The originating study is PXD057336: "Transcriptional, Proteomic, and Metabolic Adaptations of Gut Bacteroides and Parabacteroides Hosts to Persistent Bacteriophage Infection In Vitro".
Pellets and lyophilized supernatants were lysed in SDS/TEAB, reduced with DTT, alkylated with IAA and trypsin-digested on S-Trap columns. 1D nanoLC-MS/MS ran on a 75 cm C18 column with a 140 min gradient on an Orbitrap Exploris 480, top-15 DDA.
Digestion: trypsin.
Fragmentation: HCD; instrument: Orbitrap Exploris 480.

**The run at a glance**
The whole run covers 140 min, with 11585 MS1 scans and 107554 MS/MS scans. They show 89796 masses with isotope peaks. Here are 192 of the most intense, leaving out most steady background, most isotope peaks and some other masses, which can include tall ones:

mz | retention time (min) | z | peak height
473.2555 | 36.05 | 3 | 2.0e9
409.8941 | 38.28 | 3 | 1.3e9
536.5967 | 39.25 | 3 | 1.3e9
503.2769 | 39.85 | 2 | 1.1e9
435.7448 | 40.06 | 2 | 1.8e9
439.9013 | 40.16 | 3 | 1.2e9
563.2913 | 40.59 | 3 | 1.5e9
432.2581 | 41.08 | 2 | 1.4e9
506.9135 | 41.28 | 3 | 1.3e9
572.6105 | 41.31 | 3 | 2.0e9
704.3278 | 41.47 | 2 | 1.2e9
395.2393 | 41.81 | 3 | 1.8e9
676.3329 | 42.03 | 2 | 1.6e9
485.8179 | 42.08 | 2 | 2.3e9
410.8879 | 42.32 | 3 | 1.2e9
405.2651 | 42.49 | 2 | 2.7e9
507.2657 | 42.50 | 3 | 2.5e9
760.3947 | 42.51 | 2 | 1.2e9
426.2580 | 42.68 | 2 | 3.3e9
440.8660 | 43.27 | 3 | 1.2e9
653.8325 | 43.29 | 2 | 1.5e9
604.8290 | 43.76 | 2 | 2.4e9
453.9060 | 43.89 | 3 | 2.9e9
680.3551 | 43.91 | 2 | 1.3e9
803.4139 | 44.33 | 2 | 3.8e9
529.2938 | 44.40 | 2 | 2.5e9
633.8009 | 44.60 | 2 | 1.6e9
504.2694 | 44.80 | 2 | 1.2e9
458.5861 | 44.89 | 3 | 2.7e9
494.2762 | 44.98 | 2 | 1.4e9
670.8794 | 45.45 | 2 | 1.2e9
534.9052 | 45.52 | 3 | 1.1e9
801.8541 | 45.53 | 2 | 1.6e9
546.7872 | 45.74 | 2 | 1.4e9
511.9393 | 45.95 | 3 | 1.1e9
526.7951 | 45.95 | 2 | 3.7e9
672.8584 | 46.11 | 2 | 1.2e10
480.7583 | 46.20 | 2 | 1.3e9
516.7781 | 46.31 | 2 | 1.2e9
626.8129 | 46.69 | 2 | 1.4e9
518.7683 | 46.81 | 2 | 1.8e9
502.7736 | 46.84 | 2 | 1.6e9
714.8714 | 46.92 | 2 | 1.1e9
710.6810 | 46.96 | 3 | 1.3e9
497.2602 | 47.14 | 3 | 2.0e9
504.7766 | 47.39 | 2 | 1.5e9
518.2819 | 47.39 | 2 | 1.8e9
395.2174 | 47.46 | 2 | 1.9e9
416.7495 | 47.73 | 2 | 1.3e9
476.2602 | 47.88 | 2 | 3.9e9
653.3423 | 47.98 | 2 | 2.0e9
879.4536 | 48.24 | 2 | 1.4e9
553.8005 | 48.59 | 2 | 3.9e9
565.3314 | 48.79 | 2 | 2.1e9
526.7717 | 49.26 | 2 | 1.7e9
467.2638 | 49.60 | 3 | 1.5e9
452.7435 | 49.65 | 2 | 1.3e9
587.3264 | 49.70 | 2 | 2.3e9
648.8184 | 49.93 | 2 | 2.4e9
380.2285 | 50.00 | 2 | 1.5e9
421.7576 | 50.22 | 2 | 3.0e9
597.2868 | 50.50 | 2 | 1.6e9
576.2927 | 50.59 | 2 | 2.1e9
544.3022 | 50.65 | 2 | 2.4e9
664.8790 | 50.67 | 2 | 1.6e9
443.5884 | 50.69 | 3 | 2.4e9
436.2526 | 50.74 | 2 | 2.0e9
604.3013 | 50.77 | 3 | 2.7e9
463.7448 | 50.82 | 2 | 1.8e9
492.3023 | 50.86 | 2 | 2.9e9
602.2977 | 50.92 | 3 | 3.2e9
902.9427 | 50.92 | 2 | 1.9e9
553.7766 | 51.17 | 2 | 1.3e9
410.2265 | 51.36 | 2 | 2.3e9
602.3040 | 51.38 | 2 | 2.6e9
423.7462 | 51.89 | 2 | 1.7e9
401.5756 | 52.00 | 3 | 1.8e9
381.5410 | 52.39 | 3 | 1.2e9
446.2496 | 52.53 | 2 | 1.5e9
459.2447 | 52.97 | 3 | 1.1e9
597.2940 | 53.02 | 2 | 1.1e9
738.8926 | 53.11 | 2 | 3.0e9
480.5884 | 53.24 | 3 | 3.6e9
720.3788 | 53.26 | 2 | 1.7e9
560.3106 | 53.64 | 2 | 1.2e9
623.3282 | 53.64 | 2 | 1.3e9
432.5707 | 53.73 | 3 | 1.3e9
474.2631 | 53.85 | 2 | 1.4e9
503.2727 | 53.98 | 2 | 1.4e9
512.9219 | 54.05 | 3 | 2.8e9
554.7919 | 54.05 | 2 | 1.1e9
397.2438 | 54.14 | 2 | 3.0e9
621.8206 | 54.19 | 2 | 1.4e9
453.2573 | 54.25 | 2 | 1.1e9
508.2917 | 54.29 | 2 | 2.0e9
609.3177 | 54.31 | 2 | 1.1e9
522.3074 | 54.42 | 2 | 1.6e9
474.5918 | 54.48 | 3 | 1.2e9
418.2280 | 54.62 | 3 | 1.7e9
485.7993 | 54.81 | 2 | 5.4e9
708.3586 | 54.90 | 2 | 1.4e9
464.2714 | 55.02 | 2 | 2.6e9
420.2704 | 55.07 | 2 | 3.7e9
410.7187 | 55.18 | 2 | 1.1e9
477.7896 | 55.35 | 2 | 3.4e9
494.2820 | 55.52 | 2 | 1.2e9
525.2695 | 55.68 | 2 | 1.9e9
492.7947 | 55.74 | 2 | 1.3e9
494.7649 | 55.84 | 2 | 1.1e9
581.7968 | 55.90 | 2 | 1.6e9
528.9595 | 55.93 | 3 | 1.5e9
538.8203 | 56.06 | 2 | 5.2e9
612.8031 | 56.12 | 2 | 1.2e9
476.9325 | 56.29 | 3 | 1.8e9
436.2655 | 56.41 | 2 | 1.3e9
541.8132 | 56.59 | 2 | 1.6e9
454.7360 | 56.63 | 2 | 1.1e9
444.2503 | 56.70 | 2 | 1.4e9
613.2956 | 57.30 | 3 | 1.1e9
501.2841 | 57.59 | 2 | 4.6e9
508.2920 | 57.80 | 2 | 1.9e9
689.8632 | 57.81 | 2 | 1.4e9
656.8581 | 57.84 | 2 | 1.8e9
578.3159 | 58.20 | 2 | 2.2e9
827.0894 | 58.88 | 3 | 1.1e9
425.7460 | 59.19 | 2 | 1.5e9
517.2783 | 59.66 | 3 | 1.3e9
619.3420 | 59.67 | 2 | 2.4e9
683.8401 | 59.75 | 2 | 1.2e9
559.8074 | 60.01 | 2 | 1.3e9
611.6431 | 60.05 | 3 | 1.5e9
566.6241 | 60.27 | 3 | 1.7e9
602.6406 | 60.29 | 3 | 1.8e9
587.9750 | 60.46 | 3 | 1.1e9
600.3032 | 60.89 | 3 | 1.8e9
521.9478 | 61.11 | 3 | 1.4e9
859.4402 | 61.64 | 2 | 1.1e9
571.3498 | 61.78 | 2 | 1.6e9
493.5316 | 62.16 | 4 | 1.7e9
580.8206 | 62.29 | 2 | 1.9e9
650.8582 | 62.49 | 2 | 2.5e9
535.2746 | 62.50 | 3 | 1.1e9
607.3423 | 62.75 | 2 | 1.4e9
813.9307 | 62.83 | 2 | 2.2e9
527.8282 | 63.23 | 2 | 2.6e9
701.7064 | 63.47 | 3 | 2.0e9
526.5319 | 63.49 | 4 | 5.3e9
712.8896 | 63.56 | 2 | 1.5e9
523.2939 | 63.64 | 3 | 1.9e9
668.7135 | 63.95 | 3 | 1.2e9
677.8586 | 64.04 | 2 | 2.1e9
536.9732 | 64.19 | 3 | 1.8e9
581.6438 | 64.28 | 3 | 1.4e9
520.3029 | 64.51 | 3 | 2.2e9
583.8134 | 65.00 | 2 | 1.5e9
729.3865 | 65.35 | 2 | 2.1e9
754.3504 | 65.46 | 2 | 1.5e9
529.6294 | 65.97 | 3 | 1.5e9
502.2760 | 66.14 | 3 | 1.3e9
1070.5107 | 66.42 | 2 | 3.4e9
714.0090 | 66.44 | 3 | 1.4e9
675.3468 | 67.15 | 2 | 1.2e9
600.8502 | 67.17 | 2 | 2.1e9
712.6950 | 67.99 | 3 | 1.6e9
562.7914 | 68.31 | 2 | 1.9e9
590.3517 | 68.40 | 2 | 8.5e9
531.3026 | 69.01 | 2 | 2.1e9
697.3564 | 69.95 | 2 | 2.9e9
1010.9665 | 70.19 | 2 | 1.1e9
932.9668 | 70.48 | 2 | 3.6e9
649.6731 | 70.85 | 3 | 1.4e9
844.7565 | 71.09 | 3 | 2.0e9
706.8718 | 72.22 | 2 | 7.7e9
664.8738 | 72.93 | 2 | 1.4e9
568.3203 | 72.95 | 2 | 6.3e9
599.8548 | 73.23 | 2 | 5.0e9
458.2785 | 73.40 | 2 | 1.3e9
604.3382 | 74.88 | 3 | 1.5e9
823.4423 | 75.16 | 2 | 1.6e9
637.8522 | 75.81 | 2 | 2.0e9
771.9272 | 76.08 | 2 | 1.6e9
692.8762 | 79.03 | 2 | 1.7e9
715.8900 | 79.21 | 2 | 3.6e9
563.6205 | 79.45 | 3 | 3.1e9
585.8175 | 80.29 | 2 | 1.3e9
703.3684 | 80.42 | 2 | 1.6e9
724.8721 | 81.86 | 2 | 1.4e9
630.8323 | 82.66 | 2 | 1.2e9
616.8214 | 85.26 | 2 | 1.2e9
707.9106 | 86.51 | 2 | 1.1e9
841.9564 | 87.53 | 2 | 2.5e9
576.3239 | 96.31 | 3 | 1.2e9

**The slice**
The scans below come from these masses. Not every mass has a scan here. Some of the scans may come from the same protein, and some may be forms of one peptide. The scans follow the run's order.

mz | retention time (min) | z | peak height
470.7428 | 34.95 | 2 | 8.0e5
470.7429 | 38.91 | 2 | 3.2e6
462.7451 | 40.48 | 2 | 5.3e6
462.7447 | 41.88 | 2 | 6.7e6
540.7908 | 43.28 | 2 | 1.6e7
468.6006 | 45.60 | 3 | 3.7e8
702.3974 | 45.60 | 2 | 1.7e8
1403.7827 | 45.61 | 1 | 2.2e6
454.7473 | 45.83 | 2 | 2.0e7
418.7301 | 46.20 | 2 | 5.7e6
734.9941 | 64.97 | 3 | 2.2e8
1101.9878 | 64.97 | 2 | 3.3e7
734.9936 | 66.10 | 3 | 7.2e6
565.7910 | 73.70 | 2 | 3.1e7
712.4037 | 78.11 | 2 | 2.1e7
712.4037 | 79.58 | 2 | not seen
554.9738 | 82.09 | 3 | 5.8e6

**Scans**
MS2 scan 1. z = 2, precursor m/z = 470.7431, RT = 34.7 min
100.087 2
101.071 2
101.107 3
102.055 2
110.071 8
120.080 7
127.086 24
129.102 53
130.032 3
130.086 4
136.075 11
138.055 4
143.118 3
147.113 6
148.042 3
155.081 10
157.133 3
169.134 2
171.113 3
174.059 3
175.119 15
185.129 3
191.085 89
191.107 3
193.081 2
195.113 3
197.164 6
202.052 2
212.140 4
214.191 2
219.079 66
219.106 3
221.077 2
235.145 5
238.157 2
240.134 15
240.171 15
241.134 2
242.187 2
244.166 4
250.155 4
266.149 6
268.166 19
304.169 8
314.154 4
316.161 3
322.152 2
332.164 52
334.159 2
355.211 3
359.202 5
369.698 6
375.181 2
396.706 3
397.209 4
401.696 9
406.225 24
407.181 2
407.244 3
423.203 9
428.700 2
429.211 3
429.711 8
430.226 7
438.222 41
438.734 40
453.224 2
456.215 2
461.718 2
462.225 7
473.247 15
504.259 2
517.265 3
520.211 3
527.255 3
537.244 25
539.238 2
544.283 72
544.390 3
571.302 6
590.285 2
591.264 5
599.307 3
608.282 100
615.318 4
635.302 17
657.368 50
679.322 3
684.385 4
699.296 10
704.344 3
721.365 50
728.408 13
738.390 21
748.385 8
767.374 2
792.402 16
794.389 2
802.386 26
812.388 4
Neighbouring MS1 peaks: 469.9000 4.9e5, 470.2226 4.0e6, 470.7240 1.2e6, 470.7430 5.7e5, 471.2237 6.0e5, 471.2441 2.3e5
Possible peptides: {"KIMM(ox)M(ox)VR": 0.50, "KIM(ox)MM(ox)VR": 0.25, "KIM(ox)M(ox)MVR": 0.15}
Peak annotations for the first candidate:
mz,ion
101.11,a(1)
175.12,y(1)
214.19,a(2)
242.19,b(2)
334.16,b(5)^2+
355.21,b(3)-H2O
462.23,parent-NH3^2+
504.26,y(4)-CH4SO
635.30,y(5)-CH4SO
699.30,y(5)
748.39,y(6)-CH4SO
812.39,y(6)
Further peaks fit a co-eluting peptide: M(ox)AIANTM(ox)R [z=2] - b(2) 219.08, b(3) 332.16, y(3) 423.20, y(4) 537.24, y(5) 608.28, y(6) 721.37, y(7) 792.40

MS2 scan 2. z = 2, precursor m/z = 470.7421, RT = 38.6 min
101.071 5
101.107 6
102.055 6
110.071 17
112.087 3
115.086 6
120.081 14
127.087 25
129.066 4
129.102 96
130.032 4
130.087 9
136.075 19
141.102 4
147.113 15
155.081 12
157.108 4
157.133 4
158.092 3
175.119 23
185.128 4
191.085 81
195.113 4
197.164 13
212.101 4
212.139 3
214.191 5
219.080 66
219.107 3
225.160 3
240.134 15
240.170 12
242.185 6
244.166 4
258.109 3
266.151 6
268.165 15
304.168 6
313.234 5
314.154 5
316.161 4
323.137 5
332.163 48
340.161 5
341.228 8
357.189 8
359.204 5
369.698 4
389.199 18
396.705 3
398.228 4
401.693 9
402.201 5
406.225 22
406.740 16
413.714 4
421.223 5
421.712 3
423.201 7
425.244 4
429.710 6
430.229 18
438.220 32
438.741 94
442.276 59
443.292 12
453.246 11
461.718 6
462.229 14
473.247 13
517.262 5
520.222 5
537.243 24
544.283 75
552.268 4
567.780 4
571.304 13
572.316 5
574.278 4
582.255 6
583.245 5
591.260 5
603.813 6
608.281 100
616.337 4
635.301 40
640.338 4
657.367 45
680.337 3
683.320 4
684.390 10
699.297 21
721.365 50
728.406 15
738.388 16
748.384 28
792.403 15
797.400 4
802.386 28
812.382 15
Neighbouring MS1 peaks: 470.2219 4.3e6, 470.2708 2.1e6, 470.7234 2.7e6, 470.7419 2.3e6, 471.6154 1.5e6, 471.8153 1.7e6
Possible peptides: {"KIM(ox)MM(ox)VR": 0.70, "KIMM(ox)M(ox)VR": 0.15}
Peak annotations for the first candidate:
mz,ion
101.11,a(1)
112.09,immonium R-NH3
157.11,y(1)-H2O
158.09,y(1)-NH3
175.12,y(1)
214.19,a(2)
225.16,b(2)-NH3
242.19,b(2)
421.22,y(3)
438.74,parent-CH4SO^2+
462.23,parent-NH3^2+
552.27,y(4)
635.30,y(5)-CH4SO
699.30,y(5)
748.38,y(6)-CH4SO
812.38,y(6)
Further peaks fit a co-eluting peptide: M(ox)AIANTM(ox)R [z=2] - b(2) 219.08, b(3) 332.16, y(3) 423.20, y(4) 537.24, y(5) 608.28, y(6) 721.37, y(7) 792.40

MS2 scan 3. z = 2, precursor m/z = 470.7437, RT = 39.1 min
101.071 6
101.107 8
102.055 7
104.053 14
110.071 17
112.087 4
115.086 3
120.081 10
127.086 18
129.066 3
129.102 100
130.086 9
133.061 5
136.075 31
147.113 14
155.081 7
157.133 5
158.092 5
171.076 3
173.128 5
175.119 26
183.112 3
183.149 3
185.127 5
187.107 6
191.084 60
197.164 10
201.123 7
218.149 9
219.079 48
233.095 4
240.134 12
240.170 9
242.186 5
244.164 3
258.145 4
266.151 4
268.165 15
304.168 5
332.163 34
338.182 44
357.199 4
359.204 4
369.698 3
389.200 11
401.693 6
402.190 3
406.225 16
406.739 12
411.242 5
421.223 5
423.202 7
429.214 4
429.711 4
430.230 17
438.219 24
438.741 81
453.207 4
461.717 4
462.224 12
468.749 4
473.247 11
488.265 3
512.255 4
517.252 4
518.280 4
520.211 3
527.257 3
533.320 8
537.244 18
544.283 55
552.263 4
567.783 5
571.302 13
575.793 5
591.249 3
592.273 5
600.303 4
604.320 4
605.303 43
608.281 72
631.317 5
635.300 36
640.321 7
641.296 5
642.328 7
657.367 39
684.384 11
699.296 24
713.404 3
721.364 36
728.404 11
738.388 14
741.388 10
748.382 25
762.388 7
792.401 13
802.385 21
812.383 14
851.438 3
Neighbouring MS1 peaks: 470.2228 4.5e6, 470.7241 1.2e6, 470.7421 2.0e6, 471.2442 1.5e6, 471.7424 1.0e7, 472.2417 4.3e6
Possible peptides: {"KIM(ox)MM(ox)VR": 0.80}
Peak annotations:
mz,ion
101.11,a(1)
104.05,immonium M
112.09,immonium R-NH3
158.09,y(1)-NH3
175.12,y(1)
242.19,b(2)
421.22,y(3)
438.74,parent-CH4SO^2+
462.22,parent-NH3^2+
488.27,y(4)-CH4SO
552.26,y(4)
635.30,y(5)-CH4SO
699.30,y(5)
748.38,y(6)-CH4SO
812.38,y(6)
Further peaks fit a co-eluting peptide: M(ox)AIANTM(ox)R [z=2] - b(2) 219.08, b(3) 332.16, y(3) 423.20, y(4) 537.24, y(5) 608.28, y(6) 721.36, y(7) 792.40

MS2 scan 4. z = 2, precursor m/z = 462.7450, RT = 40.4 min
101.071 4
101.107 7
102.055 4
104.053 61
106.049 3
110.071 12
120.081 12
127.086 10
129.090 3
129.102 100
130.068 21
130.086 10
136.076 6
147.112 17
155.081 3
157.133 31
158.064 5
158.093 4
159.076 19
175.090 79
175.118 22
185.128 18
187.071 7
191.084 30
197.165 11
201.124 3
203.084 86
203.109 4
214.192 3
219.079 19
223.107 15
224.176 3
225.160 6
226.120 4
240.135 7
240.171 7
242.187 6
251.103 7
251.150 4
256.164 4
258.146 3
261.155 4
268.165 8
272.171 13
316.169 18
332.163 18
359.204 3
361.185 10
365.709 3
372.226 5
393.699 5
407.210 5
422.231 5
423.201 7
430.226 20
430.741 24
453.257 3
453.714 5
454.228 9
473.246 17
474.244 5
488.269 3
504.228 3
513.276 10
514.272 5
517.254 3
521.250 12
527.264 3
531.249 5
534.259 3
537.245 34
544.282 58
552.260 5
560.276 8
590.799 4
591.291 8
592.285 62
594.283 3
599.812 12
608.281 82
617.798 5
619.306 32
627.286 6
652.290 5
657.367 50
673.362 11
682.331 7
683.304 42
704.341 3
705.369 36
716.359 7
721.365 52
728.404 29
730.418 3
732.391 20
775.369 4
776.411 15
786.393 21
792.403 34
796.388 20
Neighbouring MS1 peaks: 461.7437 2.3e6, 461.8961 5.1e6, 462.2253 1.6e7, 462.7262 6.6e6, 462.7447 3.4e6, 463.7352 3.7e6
Possible peptides: {"KIMMM(ox)VR": 0.55, "KIMM(ox)MVR": 0.30}
Peak annotations for the first candidate:
mz,ion
101.11,a(1)
104.05,immonium M
158.09,y(1)-NH3
175.12,y(1)
214.19,a(2)
224.18,b(2)-H2O
225.16,b(2)-NH3
242.19,b(2)
454.23,parent-NH3^2+
488.27,y(4)-CH4SO
552.26,y(4)
619.31,y(5)-CH4SO
683.30,y(5)
732.39,y(6)-CH4SO
796.39,y(6)
Further peaks fit a co-eluting peptide: MAIANTM(ox)R [z=2] - b(2) 203.08, b(3) 316.17, y(3) 423.20, y(4) 537.25, y(5) 608.28, y(6) 721.37, y(7) 792.40

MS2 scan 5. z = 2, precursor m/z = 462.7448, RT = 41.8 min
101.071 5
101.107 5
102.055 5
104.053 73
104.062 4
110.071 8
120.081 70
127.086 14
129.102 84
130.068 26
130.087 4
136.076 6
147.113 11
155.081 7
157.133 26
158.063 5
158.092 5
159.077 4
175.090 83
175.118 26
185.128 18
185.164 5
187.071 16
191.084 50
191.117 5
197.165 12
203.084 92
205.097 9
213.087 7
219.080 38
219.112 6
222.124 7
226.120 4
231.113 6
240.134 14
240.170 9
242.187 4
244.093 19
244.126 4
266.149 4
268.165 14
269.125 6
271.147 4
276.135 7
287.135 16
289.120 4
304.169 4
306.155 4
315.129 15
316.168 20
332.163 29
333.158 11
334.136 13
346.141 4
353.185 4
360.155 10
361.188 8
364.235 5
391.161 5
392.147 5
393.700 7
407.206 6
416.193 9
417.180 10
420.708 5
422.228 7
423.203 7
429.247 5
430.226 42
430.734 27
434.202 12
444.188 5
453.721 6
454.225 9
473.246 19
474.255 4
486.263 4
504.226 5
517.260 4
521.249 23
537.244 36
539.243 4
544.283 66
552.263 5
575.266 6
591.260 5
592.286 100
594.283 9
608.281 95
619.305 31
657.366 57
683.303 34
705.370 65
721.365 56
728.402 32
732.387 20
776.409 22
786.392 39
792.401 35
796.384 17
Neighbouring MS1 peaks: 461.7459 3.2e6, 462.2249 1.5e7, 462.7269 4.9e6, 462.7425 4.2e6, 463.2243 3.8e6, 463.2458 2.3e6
Possible peptides: {"KIMMM(ox)VR": 0.45, "KIMM(ox)MVR": 0.40}
Peak annotations for the first candidate:
mz,ion
101.11,a(1)
104.05,immonium M
158.09,y(1)-NH3
175.12,y(1)
242.19,b(2)
244.13,b(4)-NH3^2+
454.23,parent-NH3^2+
486.26,b(4)-H2O
552.26,y(4)
619.31,y(5)-CH4SO
683.30,y(5)
732.39,y(6)-CH4SO
796.38,y(6)
Further peaks fit a co-eluting peptide: M(ox)AIANTMR [z=2] - b(2) 219.08, b(3) 332.16, y(3) 407.21, y(4) 521.25, y(5) 592.29, y(6) 705.37, y(7) 776.41

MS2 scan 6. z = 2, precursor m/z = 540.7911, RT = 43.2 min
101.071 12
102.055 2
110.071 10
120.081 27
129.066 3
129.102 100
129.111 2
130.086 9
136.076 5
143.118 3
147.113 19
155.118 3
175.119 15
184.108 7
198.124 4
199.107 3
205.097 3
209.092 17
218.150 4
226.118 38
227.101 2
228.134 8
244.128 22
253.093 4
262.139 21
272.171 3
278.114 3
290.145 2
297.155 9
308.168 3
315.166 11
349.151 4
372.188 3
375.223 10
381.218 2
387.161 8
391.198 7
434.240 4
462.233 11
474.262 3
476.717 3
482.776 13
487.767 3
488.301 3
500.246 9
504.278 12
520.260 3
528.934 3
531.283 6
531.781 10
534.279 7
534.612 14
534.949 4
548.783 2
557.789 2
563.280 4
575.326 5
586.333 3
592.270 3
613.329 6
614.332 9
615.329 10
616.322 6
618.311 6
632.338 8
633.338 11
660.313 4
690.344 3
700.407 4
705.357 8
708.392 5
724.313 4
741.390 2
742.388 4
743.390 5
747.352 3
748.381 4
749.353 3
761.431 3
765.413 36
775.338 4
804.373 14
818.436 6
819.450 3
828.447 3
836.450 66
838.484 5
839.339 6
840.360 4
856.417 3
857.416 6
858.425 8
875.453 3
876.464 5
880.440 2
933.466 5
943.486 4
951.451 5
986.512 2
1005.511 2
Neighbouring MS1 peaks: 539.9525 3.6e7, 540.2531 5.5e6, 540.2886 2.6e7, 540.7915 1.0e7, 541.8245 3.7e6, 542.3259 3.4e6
Possible peptides: {"DKAGGYLIDK with an M+1 precursor": 0.99}
Peak annotations:
mz,ion
129.10,y(1)-H2O
130.09,y(1)-NH3
136.08,immonium Y
147.11,y(1)
226.12,b(2)-H2O
227.10,b(2)-NH3
244.13,b(2)
262.14,y(2)
278.11,GGY internal
297.16,b(3)-H2O
315.17,b(3)
349.15,AGGY internal
372.19,b(4)
375.22,y(3)
391.20,GGYL internal
474.26,y(9)-NH3^2+
482.78,y(9)^2+
531.28,parent-H2O^2+
531.78,parent-NH3^2+
592.27,b(6)
705.36,b(7)
708.39,y(6)
748.38,y(7)-NH3
765.41,y(7)
818.44,b(8)
836.45,y(8)
933.47,b(9)

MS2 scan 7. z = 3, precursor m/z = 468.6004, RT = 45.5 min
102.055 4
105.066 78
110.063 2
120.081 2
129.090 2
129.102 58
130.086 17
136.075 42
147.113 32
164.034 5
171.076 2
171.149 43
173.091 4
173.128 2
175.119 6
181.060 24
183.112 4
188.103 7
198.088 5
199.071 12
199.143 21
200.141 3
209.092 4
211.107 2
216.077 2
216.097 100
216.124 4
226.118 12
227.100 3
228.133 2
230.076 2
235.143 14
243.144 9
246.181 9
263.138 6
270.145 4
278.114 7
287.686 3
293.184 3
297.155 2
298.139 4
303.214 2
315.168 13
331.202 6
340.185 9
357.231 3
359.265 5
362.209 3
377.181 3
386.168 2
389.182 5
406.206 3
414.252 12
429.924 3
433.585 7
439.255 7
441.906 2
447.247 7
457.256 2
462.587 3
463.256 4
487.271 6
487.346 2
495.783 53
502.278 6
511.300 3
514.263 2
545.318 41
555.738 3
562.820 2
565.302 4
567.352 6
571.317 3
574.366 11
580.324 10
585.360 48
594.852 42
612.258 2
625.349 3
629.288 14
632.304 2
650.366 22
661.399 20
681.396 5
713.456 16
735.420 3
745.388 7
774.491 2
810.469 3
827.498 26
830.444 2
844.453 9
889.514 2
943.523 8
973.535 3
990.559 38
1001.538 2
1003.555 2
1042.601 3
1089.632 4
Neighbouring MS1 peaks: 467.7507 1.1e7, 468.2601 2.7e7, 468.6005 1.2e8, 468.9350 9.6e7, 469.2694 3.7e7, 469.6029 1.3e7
Possible peptides: {"SQVVYNKPELVK": 0.99}
Peak annotations:
mz,ion
102.06,immonium E
129.10,y(1)-H2O
130.09,y(1)-NH3
136.08,immonium Y
147.11,y(1)
171.15,VV-CO internal
188.10,a(2)
198.09,b(2)-H2O
199.07,b(2)-NH3
199.14,VV internal
200.14,QV-CO internal
216.10,b(2)
228.13,QV internal
235.14,VY-CO internal
243.14,NK internal
246.18,y(2)
263.14,VY internal
278.11,YN internal
293.18,y(5)^2+
297.16,b(3)-H2O
298.14,b(3)-NH3
315.17,b(3)
340.19,PEL internal
357.23,y(6)^2+
359.27,y(3)
362.21,VVY internal
377.18,VYN internal
406.21,YNK internal
414.25,y(7)^2+
439.26,PELV internal
487.27,y(8)-NH3^2+
495.78,y(8)^2+
514.26,b(9)-H2O^2+
545.32,y(9)^2+
567.35,y(5)-H2O
585.36,y(5)
594.85,y(10)^2+
650.37,y(11)-NH3^2+
713.46,y(6)
810.47,y(7)-NH3
827.50,y(7)
973.54,y(8)-NH3
990.56,y(8)
1089.63,y(9)

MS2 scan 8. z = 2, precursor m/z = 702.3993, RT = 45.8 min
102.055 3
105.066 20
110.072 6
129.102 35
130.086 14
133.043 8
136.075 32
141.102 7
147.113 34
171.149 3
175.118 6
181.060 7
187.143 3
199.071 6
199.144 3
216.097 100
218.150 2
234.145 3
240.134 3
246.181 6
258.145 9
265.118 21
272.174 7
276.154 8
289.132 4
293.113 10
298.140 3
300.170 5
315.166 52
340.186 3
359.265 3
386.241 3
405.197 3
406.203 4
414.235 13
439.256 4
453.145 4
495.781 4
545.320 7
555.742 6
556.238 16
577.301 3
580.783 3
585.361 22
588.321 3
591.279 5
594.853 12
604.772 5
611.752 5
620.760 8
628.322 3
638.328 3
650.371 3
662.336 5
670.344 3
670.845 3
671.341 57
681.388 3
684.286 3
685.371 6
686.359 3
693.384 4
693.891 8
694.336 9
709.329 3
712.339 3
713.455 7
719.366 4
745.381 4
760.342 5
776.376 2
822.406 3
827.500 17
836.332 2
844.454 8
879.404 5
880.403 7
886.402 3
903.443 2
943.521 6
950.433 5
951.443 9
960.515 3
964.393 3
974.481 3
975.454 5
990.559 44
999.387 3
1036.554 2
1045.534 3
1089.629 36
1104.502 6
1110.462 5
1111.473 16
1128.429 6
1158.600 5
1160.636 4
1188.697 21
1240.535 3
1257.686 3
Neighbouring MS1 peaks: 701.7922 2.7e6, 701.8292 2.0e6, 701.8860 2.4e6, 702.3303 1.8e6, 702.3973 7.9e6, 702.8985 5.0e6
The same neutral mass as scan 7, in a different charge state and at about the same time. Recurring here: that scan's y(5), y(6), y(7), y(8), y(8)^2+, y(9), y(9)^2+ and y(10)^2+.
Possible peptides: {"SQVVYNKPELVK": 0.99}
Peak annotations:
mz,ion
102.06,immonium E
129.10,y(1)-H2O
130.09,y(1)-NH3
136.08,immonium Y
147.11,y(1)
171.15,VV-CO internal
199.07,b(2)-NH3
199.14,VV internal
216.10,b(2)
246.18,y(2)
298.14,b(3)-NH3
315.17,b(3)
340.19,PEL internal
359.27,y(3)
386.24,a(4)
414.24,b(4)
439.26,PELV internal
495.78,y(8)^2+
545.32,y(9)^2+
577.30,b(5)
585.36,y(5)
594.85,y(10)^2+
650.37,y(11)-NH3^2+
693.89,parent-NH3^2+
713.46,y(6)
827.50,y(7)
990.56,y(8)
1045.53,b(9)
1089.63,y(9)
1188.70,y(10)
1257.69,b(11)

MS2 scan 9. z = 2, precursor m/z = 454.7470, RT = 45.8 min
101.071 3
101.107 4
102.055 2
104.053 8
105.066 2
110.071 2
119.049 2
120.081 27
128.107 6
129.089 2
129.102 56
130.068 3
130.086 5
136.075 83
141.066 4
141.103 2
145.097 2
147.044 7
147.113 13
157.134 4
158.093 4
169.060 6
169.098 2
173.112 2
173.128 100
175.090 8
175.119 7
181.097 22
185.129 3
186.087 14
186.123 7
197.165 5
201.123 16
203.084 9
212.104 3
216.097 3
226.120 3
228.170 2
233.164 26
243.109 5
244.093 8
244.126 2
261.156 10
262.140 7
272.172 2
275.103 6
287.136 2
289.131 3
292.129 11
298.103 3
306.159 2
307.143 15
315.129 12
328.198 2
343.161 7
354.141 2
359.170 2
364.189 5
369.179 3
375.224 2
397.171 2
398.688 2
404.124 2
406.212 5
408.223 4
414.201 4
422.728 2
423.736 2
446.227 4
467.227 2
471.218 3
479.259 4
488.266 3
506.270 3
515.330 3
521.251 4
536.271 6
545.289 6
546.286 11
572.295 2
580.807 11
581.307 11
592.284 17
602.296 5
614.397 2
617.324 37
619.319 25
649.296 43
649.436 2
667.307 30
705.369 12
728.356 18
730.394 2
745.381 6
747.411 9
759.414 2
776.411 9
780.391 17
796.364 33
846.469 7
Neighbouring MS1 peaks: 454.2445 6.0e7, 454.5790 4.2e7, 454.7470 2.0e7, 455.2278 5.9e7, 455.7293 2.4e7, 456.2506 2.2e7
Possible peptides: {"KIMMMVR": 0.85}
Peak annotations:
mz,ion
101.11,a(1)
104.05,immonium M
158.09,y(1)-NH3
175.12,y(1)
244.13,b(4)-NH3^2+
446.23,parent-NH3^2+
536.27,y(4)
667.31,y(5)
780.39,y(6)
Further peaks fit a co-eluting peptide: MAIANTMR [z=2] - b(2) 203.08, y(2) 306.16, y(4) 521.25, y(5) 592.28, b(6) 602.30, y(6) 705.37, y(7) 776.41

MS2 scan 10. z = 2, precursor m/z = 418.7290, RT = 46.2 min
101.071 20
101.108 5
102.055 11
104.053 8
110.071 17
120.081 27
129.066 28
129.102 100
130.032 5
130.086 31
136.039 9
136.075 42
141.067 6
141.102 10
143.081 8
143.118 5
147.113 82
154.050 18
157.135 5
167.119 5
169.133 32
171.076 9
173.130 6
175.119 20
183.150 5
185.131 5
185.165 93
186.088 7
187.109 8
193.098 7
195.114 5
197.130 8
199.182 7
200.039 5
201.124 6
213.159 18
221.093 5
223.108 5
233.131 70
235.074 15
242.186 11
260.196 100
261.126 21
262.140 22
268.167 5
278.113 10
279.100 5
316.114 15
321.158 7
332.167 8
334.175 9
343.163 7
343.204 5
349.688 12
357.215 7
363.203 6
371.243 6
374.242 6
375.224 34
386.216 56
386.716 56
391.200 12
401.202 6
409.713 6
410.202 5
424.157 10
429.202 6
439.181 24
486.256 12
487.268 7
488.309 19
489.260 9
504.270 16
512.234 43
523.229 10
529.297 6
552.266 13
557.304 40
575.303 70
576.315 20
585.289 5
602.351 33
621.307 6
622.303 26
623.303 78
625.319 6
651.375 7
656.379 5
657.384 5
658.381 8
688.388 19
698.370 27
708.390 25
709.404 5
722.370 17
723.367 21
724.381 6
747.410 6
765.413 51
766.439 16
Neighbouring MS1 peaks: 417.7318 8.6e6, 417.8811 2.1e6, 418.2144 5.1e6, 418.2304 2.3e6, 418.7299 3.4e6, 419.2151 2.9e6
Possible peptides: {"AGGYLIDK": 0.99}
Peak annotations:
mz,ion
101.07,a(2)
101.11,immonium K
129.07,b(2)
129.10,y(1)-H2O
130.09,y(1)-NH3
136.08,immonium Y
147.11,y(1)
186.09,b(3)
262.14,y(2)
278.11,GGY internal
334.18,GYL internal
357.22,y(3)-H2O
375.22,y(3)
391.20,GGYL internal
488.31,y(4)
557.30,b(6)-H2O
651.38,y(5)
708.39,y(6)
747.41,y(7)-H2O
765.41,y(7)

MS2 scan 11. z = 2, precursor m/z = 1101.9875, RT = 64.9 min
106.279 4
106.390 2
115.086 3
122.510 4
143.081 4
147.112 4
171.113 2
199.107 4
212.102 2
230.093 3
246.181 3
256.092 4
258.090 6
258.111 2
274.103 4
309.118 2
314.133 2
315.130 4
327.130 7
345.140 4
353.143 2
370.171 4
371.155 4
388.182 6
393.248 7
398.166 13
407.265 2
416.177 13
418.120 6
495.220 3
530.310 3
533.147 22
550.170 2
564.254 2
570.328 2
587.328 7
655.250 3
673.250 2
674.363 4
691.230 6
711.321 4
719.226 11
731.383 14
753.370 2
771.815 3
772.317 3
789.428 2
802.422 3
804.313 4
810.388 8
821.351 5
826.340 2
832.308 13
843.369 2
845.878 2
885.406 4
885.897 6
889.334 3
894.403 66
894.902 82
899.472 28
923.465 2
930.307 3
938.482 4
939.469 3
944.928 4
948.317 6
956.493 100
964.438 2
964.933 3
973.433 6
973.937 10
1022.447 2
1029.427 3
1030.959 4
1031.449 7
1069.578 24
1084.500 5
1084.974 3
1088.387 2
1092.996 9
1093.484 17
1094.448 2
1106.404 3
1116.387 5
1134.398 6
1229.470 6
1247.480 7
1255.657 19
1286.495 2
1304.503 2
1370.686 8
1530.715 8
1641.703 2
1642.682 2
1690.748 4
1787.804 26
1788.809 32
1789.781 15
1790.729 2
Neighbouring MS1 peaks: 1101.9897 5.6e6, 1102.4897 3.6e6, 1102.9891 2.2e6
Possible peptides: {"AADGTPC(cam)C(cam)DWIGPAGSGHFVK": 0.99}
Peak annotations:
mz,ion
115.09,a(2)
143.08,b(2)
147.11,y(1)
171.11,IG internal
199.11,TP internal
246.18,y(2)
256.09,DGT-H2O internal
258.09,PC(cam) internal
258.11,b(3)
274.10,DGT internal
315.13,b(4)
345.14,ADGT internal
370.17,PAGSG internal
371.16,DGTP internal
388.18,a(5)
393.25,y(3)
398.17,b(5)-H2O
416.18,b(5)
418.12,PC(cam)C(cam) internal
495.22,b(6)-H2O
530.31,y(4)
533.15,PC(cam)C(cam)D internal
587.33,y(5)
655.25,b(7)-H2O
674.36,y(6)
719.23,PC(cam)C(cam)DW internal
731.38,y(7)
802.42,y(8)
832.31,PC(cam)C(cam)DWI internal
845.88,y(15)^2+
885.41,y(16)-H2O^2+
885.90,y(16)-NH3^2+
894.40,y(16)^2+
894.90,y(16)^2+ M+1
899.47,y(9)
930.31,b(9)-H2O
938.48,y(10)-H2O
939.47,y(10)-NH3
944.93,y(17)^2+
948.32,b(9)
956.49,y(10)
964.44,y(18)-H2O^2+
964.93,y(18)-NH3^2+
973.43,y(18)^2+
973.94,y(18)^2+ M+1
1022.45,y(19)-NH3^2+
1030.96,y(19)^2+
1069.58,y(11)
1093.48,parent-NH3^2+
1106.40,a(10)
1116.39,b(10)-H2O
1134.40,b(10)
1229.47,b(11)-H2O
1247.48,b(11)
1255.66,y(12)
1286.50,b(12)-H2O
1304.50,b(12)
1370.69,y(13)
1530.72,y(14)
1690.75,y(15)
1787.80,y(16)
1788.81,y(16) M+1

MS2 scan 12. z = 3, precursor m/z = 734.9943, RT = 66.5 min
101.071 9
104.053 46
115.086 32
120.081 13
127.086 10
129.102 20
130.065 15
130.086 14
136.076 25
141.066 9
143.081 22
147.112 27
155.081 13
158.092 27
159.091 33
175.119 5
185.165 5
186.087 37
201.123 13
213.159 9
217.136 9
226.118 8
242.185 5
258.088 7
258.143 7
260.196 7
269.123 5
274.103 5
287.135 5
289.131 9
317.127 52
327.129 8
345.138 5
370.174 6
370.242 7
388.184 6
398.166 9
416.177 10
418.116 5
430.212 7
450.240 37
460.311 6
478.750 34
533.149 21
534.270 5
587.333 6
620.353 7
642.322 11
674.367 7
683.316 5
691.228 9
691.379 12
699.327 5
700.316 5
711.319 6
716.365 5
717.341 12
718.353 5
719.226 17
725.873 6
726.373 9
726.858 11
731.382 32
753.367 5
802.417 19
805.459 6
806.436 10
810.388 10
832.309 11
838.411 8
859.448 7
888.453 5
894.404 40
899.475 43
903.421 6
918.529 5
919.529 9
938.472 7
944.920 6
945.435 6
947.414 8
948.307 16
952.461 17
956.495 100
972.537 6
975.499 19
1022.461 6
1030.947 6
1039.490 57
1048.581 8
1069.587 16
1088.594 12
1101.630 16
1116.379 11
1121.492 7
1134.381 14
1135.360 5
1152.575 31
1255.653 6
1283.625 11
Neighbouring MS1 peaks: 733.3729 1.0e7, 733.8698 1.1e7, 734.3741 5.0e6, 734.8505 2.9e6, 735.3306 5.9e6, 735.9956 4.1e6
The same neutral mass as scan 11, at another charge, but 2 min later. Shared peaks include that scan's y(8), y(9), y(10), y(11), y(12), y(16)^2+, y(17)^2+ and y(19)^2+.
Possible peptides: {"AADGTPC(cam)C(cam)DWIGPAGSGHFVK": 0.99}
Peak annotations:
mz,ion
115.09,a(2)
120.08,immonium F
129.10,y(1)-H2O
130.09,y(1)-NH3
143.08,b(2)
147.11,y(1)
159.09,immonium W
226.12,GPA internal
274.10,DGT internal
345.14,ADGT internal
370.17,PAGSG internal
388.18,a(5)
398.17,b(5)-H2O
416.18,b(5)
450.24,y(9)^2+
478.75,y(10)^2+
533.15,PC(cam)C(cam)D internal
587.33,y(5)
674.37,y(6)
711.32,y(20)^3+
719.23,PC(cam)C(cam)DW internal
731.38,y(7)
802.42,y(8)
832.31,PC(cam)C(cam)DWI internal
894.40,y(16)^2+
899.48,y(9)
938.47,y(10)-H2O
944.92,y(17)^2+
948.31,b(9)
956.50,y(10)
1030.95,y(19)^2+
1069.59,y(11)
1116.38,b(10)-H2O
1134.38,b(10)
1255.65,y(12)
Further peaks fit a co-eluting peptide: NAMLSNM(ox)AC(cam)SLIK [z=2] - b(2) 186.09, y(2) 260.20, b(3) 317.13, b(4) 430.21, y(4) 460.31, y(6) 691.38, y(7) 838.41, y(8) 952.46, y(9) 1039.49, y(10) 1152.58

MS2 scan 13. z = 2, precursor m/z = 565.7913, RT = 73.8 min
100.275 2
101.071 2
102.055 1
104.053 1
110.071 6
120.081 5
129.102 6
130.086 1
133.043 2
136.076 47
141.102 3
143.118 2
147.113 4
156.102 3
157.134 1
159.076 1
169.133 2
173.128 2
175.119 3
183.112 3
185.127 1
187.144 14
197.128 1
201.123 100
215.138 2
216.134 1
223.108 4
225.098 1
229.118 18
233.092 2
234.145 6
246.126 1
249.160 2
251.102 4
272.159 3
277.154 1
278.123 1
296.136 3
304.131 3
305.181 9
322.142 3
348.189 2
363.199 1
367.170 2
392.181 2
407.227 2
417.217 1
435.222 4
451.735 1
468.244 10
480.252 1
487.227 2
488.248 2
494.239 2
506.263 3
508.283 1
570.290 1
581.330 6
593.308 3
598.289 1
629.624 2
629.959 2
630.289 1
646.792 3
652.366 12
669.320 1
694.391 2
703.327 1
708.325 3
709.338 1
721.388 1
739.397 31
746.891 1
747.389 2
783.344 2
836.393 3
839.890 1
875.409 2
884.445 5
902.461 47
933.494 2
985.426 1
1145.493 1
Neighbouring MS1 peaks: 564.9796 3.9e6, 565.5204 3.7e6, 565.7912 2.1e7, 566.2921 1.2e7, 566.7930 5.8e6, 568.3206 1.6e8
Possible peptides: {"DIYSALYASK": 0.99}
Peak annotations:
mz,ion
129.10,y(1)-H2O
130.09,y(1)-NH3
136.08,immonium Y
147.11,y(1)
157.13,AL-CO internal
159.08,SA internal
185.13,AL internal
201.12,a(2)
216.13,y(2)-H2O
223.11,YS-CO internal
229.12,b(2)
233.09,YS-H2O internal
234.15,y(2)
249.16,IY-CO internal
251.10,YS internal
272.16,SAL internal
277.15,IY internal
304.13,YSA-H2O internal
305.18,y(3)
322.14,YSA internal
348.19,ALY internal
392.18,b(3)
435.22,IYSA internal
451.74,y(8)^2+
468.24,y(4)
581.33,y(5)
652.37,y(6)
721.39,y(7)-H2O
739.40,y(7)
884.45,y(8)-H2O
902.46,y(8)

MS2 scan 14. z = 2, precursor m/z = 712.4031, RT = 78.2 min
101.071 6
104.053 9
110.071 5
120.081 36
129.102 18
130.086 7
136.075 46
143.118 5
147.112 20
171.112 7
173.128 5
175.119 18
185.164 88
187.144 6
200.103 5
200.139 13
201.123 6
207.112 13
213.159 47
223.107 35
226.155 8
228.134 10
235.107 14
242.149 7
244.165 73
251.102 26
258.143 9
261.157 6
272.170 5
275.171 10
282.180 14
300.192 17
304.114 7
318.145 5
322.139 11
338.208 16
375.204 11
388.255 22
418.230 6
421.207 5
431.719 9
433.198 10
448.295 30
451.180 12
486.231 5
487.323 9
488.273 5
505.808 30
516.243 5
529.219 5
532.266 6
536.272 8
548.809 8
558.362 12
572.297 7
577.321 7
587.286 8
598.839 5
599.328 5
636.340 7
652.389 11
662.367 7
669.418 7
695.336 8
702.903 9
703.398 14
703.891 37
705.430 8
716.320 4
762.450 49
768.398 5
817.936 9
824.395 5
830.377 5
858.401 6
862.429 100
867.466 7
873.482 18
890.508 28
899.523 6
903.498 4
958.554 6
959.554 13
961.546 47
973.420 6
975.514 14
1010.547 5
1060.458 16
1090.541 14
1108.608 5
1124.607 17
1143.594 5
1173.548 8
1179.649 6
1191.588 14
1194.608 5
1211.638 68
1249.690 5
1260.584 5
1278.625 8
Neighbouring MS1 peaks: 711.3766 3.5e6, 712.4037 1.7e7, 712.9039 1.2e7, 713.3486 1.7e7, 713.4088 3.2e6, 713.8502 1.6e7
Possible peptides: {"LVSYAQGFAVLQK": 0.99}
Peak annotations:
mz,ion
101.07,immonium Q
120.08,immonium F
129.10,y(1)-H2O
130.09,y(1)-NH3
136.08,immonium Y
143.12,AV-CO internal
147.11,y(1)
171.11,AV internal
185.16,a(2)
200.10,AQ internal
213.16,b(2)
223.11,SY-CO internal
242.15,LQ internal
251.10,SY internal
258.14,y(2)-NH3
275.17,y(2)
282.18,b(3)-H2O
300.19,b(3)
322.14,SYA internal
375.20,GFAV internal
388.26,y(3)
421.21,VSYA internal
487.32,y(4)
558.36,y(5)
703.40,parent-H2O^2+
703.89,parent-NH3^2+
705.43,y(6)
762.45,y(7)
873.48,y(8)-NH3
890.51,y(8)
961.55,y(9)
1124.61,y(10)
1194.61,y(11)-NH3
1211.64,y(11)
Further peaks fit a co-eluting peptide: FSTDLPEFAAAEK [z=2] - b(2) 235.11, y(4) 418.23, b(4) 451.18, y(8) 862.43, y(9) 975.51, y(10) 1090.54, y(11) 1191.59, y(12) 1278.63

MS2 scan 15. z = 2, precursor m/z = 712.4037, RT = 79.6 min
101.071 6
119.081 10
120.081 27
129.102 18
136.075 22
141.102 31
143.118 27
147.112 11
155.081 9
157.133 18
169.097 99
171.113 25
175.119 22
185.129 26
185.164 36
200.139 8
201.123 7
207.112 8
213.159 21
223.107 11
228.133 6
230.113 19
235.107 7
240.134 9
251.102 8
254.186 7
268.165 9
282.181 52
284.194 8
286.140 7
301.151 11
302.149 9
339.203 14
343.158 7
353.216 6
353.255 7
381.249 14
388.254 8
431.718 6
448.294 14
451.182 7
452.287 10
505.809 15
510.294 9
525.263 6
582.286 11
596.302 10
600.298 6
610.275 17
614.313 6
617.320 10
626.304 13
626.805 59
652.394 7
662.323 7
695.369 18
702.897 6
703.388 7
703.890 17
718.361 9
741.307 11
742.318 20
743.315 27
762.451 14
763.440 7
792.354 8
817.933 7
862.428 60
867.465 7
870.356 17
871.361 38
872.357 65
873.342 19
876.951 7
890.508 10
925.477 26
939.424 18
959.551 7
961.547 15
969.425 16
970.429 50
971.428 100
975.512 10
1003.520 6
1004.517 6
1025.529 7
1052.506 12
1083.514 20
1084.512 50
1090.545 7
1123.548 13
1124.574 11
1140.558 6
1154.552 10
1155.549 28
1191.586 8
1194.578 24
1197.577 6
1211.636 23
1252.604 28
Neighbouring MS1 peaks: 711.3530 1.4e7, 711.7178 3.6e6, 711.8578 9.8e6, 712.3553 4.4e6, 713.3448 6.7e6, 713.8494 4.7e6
The same precursor as scan 14. Shared peaks include that scan's b(2), y(1), y(3), y(7), y(8), y(9) and y(11).
Possible peptides: {"LVSYAQGFAVLQK": 0.99}
Peak annotations:
mz,ion
101.07,immonium Q
120.08,immonium F
129.10,y(1)-H2O
136.08,immonium Y
147.11,y(1)
185.16,a(2)
213.16,b(2)
282.18,b(3)-H2O
353.22,y(6)^2+
388.25,y(3)
703.39,parent-H2O^2+
703.89,parent-NH3^2+
762.45,y(7)
890.51,y(8)
961.55,y(9)
1211.64,y(11)
Further peaks fit a co-eluting peptide: VAPAIVEMGC(cam)FAR [z=2] - b(2) 171.11, y(1) 175.12, b(3) 268.17, b(4) 339.20, b(5) 452.29, y(5) 610.28, y(7) 870.36, y(8) 969.43

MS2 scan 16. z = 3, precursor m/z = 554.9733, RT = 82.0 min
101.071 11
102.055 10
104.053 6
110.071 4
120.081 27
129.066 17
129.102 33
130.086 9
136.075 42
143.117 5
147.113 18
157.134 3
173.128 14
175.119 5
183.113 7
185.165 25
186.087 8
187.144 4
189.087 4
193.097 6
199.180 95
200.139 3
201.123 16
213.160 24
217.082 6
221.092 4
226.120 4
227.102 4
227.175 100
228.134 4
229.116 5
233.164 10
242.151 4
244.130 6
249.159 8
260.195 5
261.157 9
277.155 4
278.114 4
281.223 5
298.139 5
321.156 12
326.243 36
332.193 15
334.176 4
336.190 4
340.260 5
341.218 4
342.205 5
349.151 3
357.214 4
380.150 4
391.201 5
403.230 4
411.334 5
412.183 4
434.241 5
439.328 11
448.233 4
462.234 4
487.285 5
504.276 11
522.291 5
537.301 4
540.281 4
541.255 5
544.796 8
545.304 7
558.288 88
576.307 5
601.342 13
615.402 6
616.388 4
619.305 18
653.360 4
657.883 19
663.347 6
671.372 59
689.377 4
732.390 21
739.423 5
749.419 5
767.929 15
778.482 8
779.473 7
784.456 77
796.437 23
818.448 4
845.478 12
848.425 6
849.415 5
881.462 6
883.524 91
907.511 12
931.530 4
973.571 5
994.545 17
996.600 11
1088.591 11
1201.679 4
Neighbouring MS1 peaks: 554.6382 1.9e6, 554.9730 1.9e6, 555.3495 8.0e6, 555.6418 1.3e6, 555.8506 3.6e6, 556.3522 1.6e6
Compared with scan 10, this peptide measures about 826.45 Da heavier. Recurring here: that scan's b(2), b(3) and y(1). Moved by the same mass: scan 10's y(2) to 1088.59 (y(10) here), y(3) to 1201.68 (y(11) here).
Possible peptides: {"AGGYLIDKILDTAGQK": 0.99}
Peak annotations:
mz,ion
101.07,a(2)
129.07,b(2)
129.10,y(1)-H2O
130.09,y(1)-NH3
136.08,immonium Y
147.11,y(1)
186.09,b(3)
244.13,y(5)-NH3^2+
278.11,GGY internal
321.16,a(4)
332.19,y(3)
334.18,GYL internal
342.21,LID internal
349.15,b(4)
357.21,IDK internal
391.20,GGYL internal
403.23,y(4)
434.24,a(5)
462.23,b(5)
487.29,y(9)^2+
504.28,y(5)
544.80,y(10)^2+
601.34,y(11)^2+
619.31,y(6)
657.88,y(12)^2+
732.39,y(7)
739.42,y(13)^2+
767.93,y(14)^2+
796.44,y(15)^2+
818.45,b(8)
845.48,y(8)
931.53,b(9)
973.57,y(9)
1088.59,y(10)
1201.68,y(11)
Further peaks fit a co-eluting peptide: LLVILPEANK [z=2] - b(2) 227.18, y(2) 261.16, b(3) 326.24, b(4) 439.33, y(5) 558.29, y(6) 671.37, y(7) 784.46, y(8) 883.52

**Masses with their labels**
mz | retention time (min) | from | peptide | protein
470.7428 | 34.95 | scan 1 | KIMM(ox)M(ox)VR (site uncertain) | gndA
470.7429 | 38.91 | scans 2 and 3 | KIM(ox)MM(ox)VR (uncertain) | gndA, if the peptide is right
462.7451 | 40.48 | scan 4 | KIMMM(ox)VR (site uncertain) | gndA
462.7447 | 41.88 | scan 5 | KIMMM(ox)VR (site uncertain) | gndA
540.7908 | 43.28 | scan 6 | DKAGGYLIDK with an M+1 precursor | gndA
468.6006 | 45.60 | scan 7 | SQVVYNKPELVK | gndA
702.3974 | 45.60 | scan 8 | SQVVYNKPELVK | gndA
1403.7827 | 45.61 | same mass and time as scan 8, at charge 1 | SQVVYNKPELVK | gndA
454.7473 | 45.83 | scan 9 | KIMMMVR | gndA
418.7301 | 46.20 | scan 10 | AGGYLIDK | gndA
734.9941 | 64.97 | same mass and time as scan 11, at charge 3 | AADGTPC(cam)C(cam)DWIGPAGSGHFVK | gndA
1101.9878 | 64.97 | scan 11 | AADGTPC(cam)C(cam)DWIGPAGSGHFVK | gndA
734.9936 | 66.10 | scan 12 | AADGTPC(cam)C(cam)DWIGPAGSGHFVK | gndA
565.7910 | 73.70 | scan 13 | DIYSALYASK | gndA
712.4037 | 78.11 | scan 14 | LVSYAQGFAVLQK | gndA
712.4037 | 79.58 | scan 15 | LVSYAQGFAVLQK | gndA
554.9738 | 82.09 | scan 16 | AGGYLIDKILDTAGQK | gndA

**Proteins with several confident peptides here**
- Scans 1, 2, 4, 5, 6, 7, 8, 9, 10, 11, 12, 13, 14, 15 and 16: 8 peptides of 6-phosphogluconate dehydrogenase, decarboxylating (gndA, A0A6N2RPL0, Bacteroides intestinalis). These scans cover residues 82-88, 176-196, 256-273 and 321-355 of its 495 residues. Scan 3 may belong here too.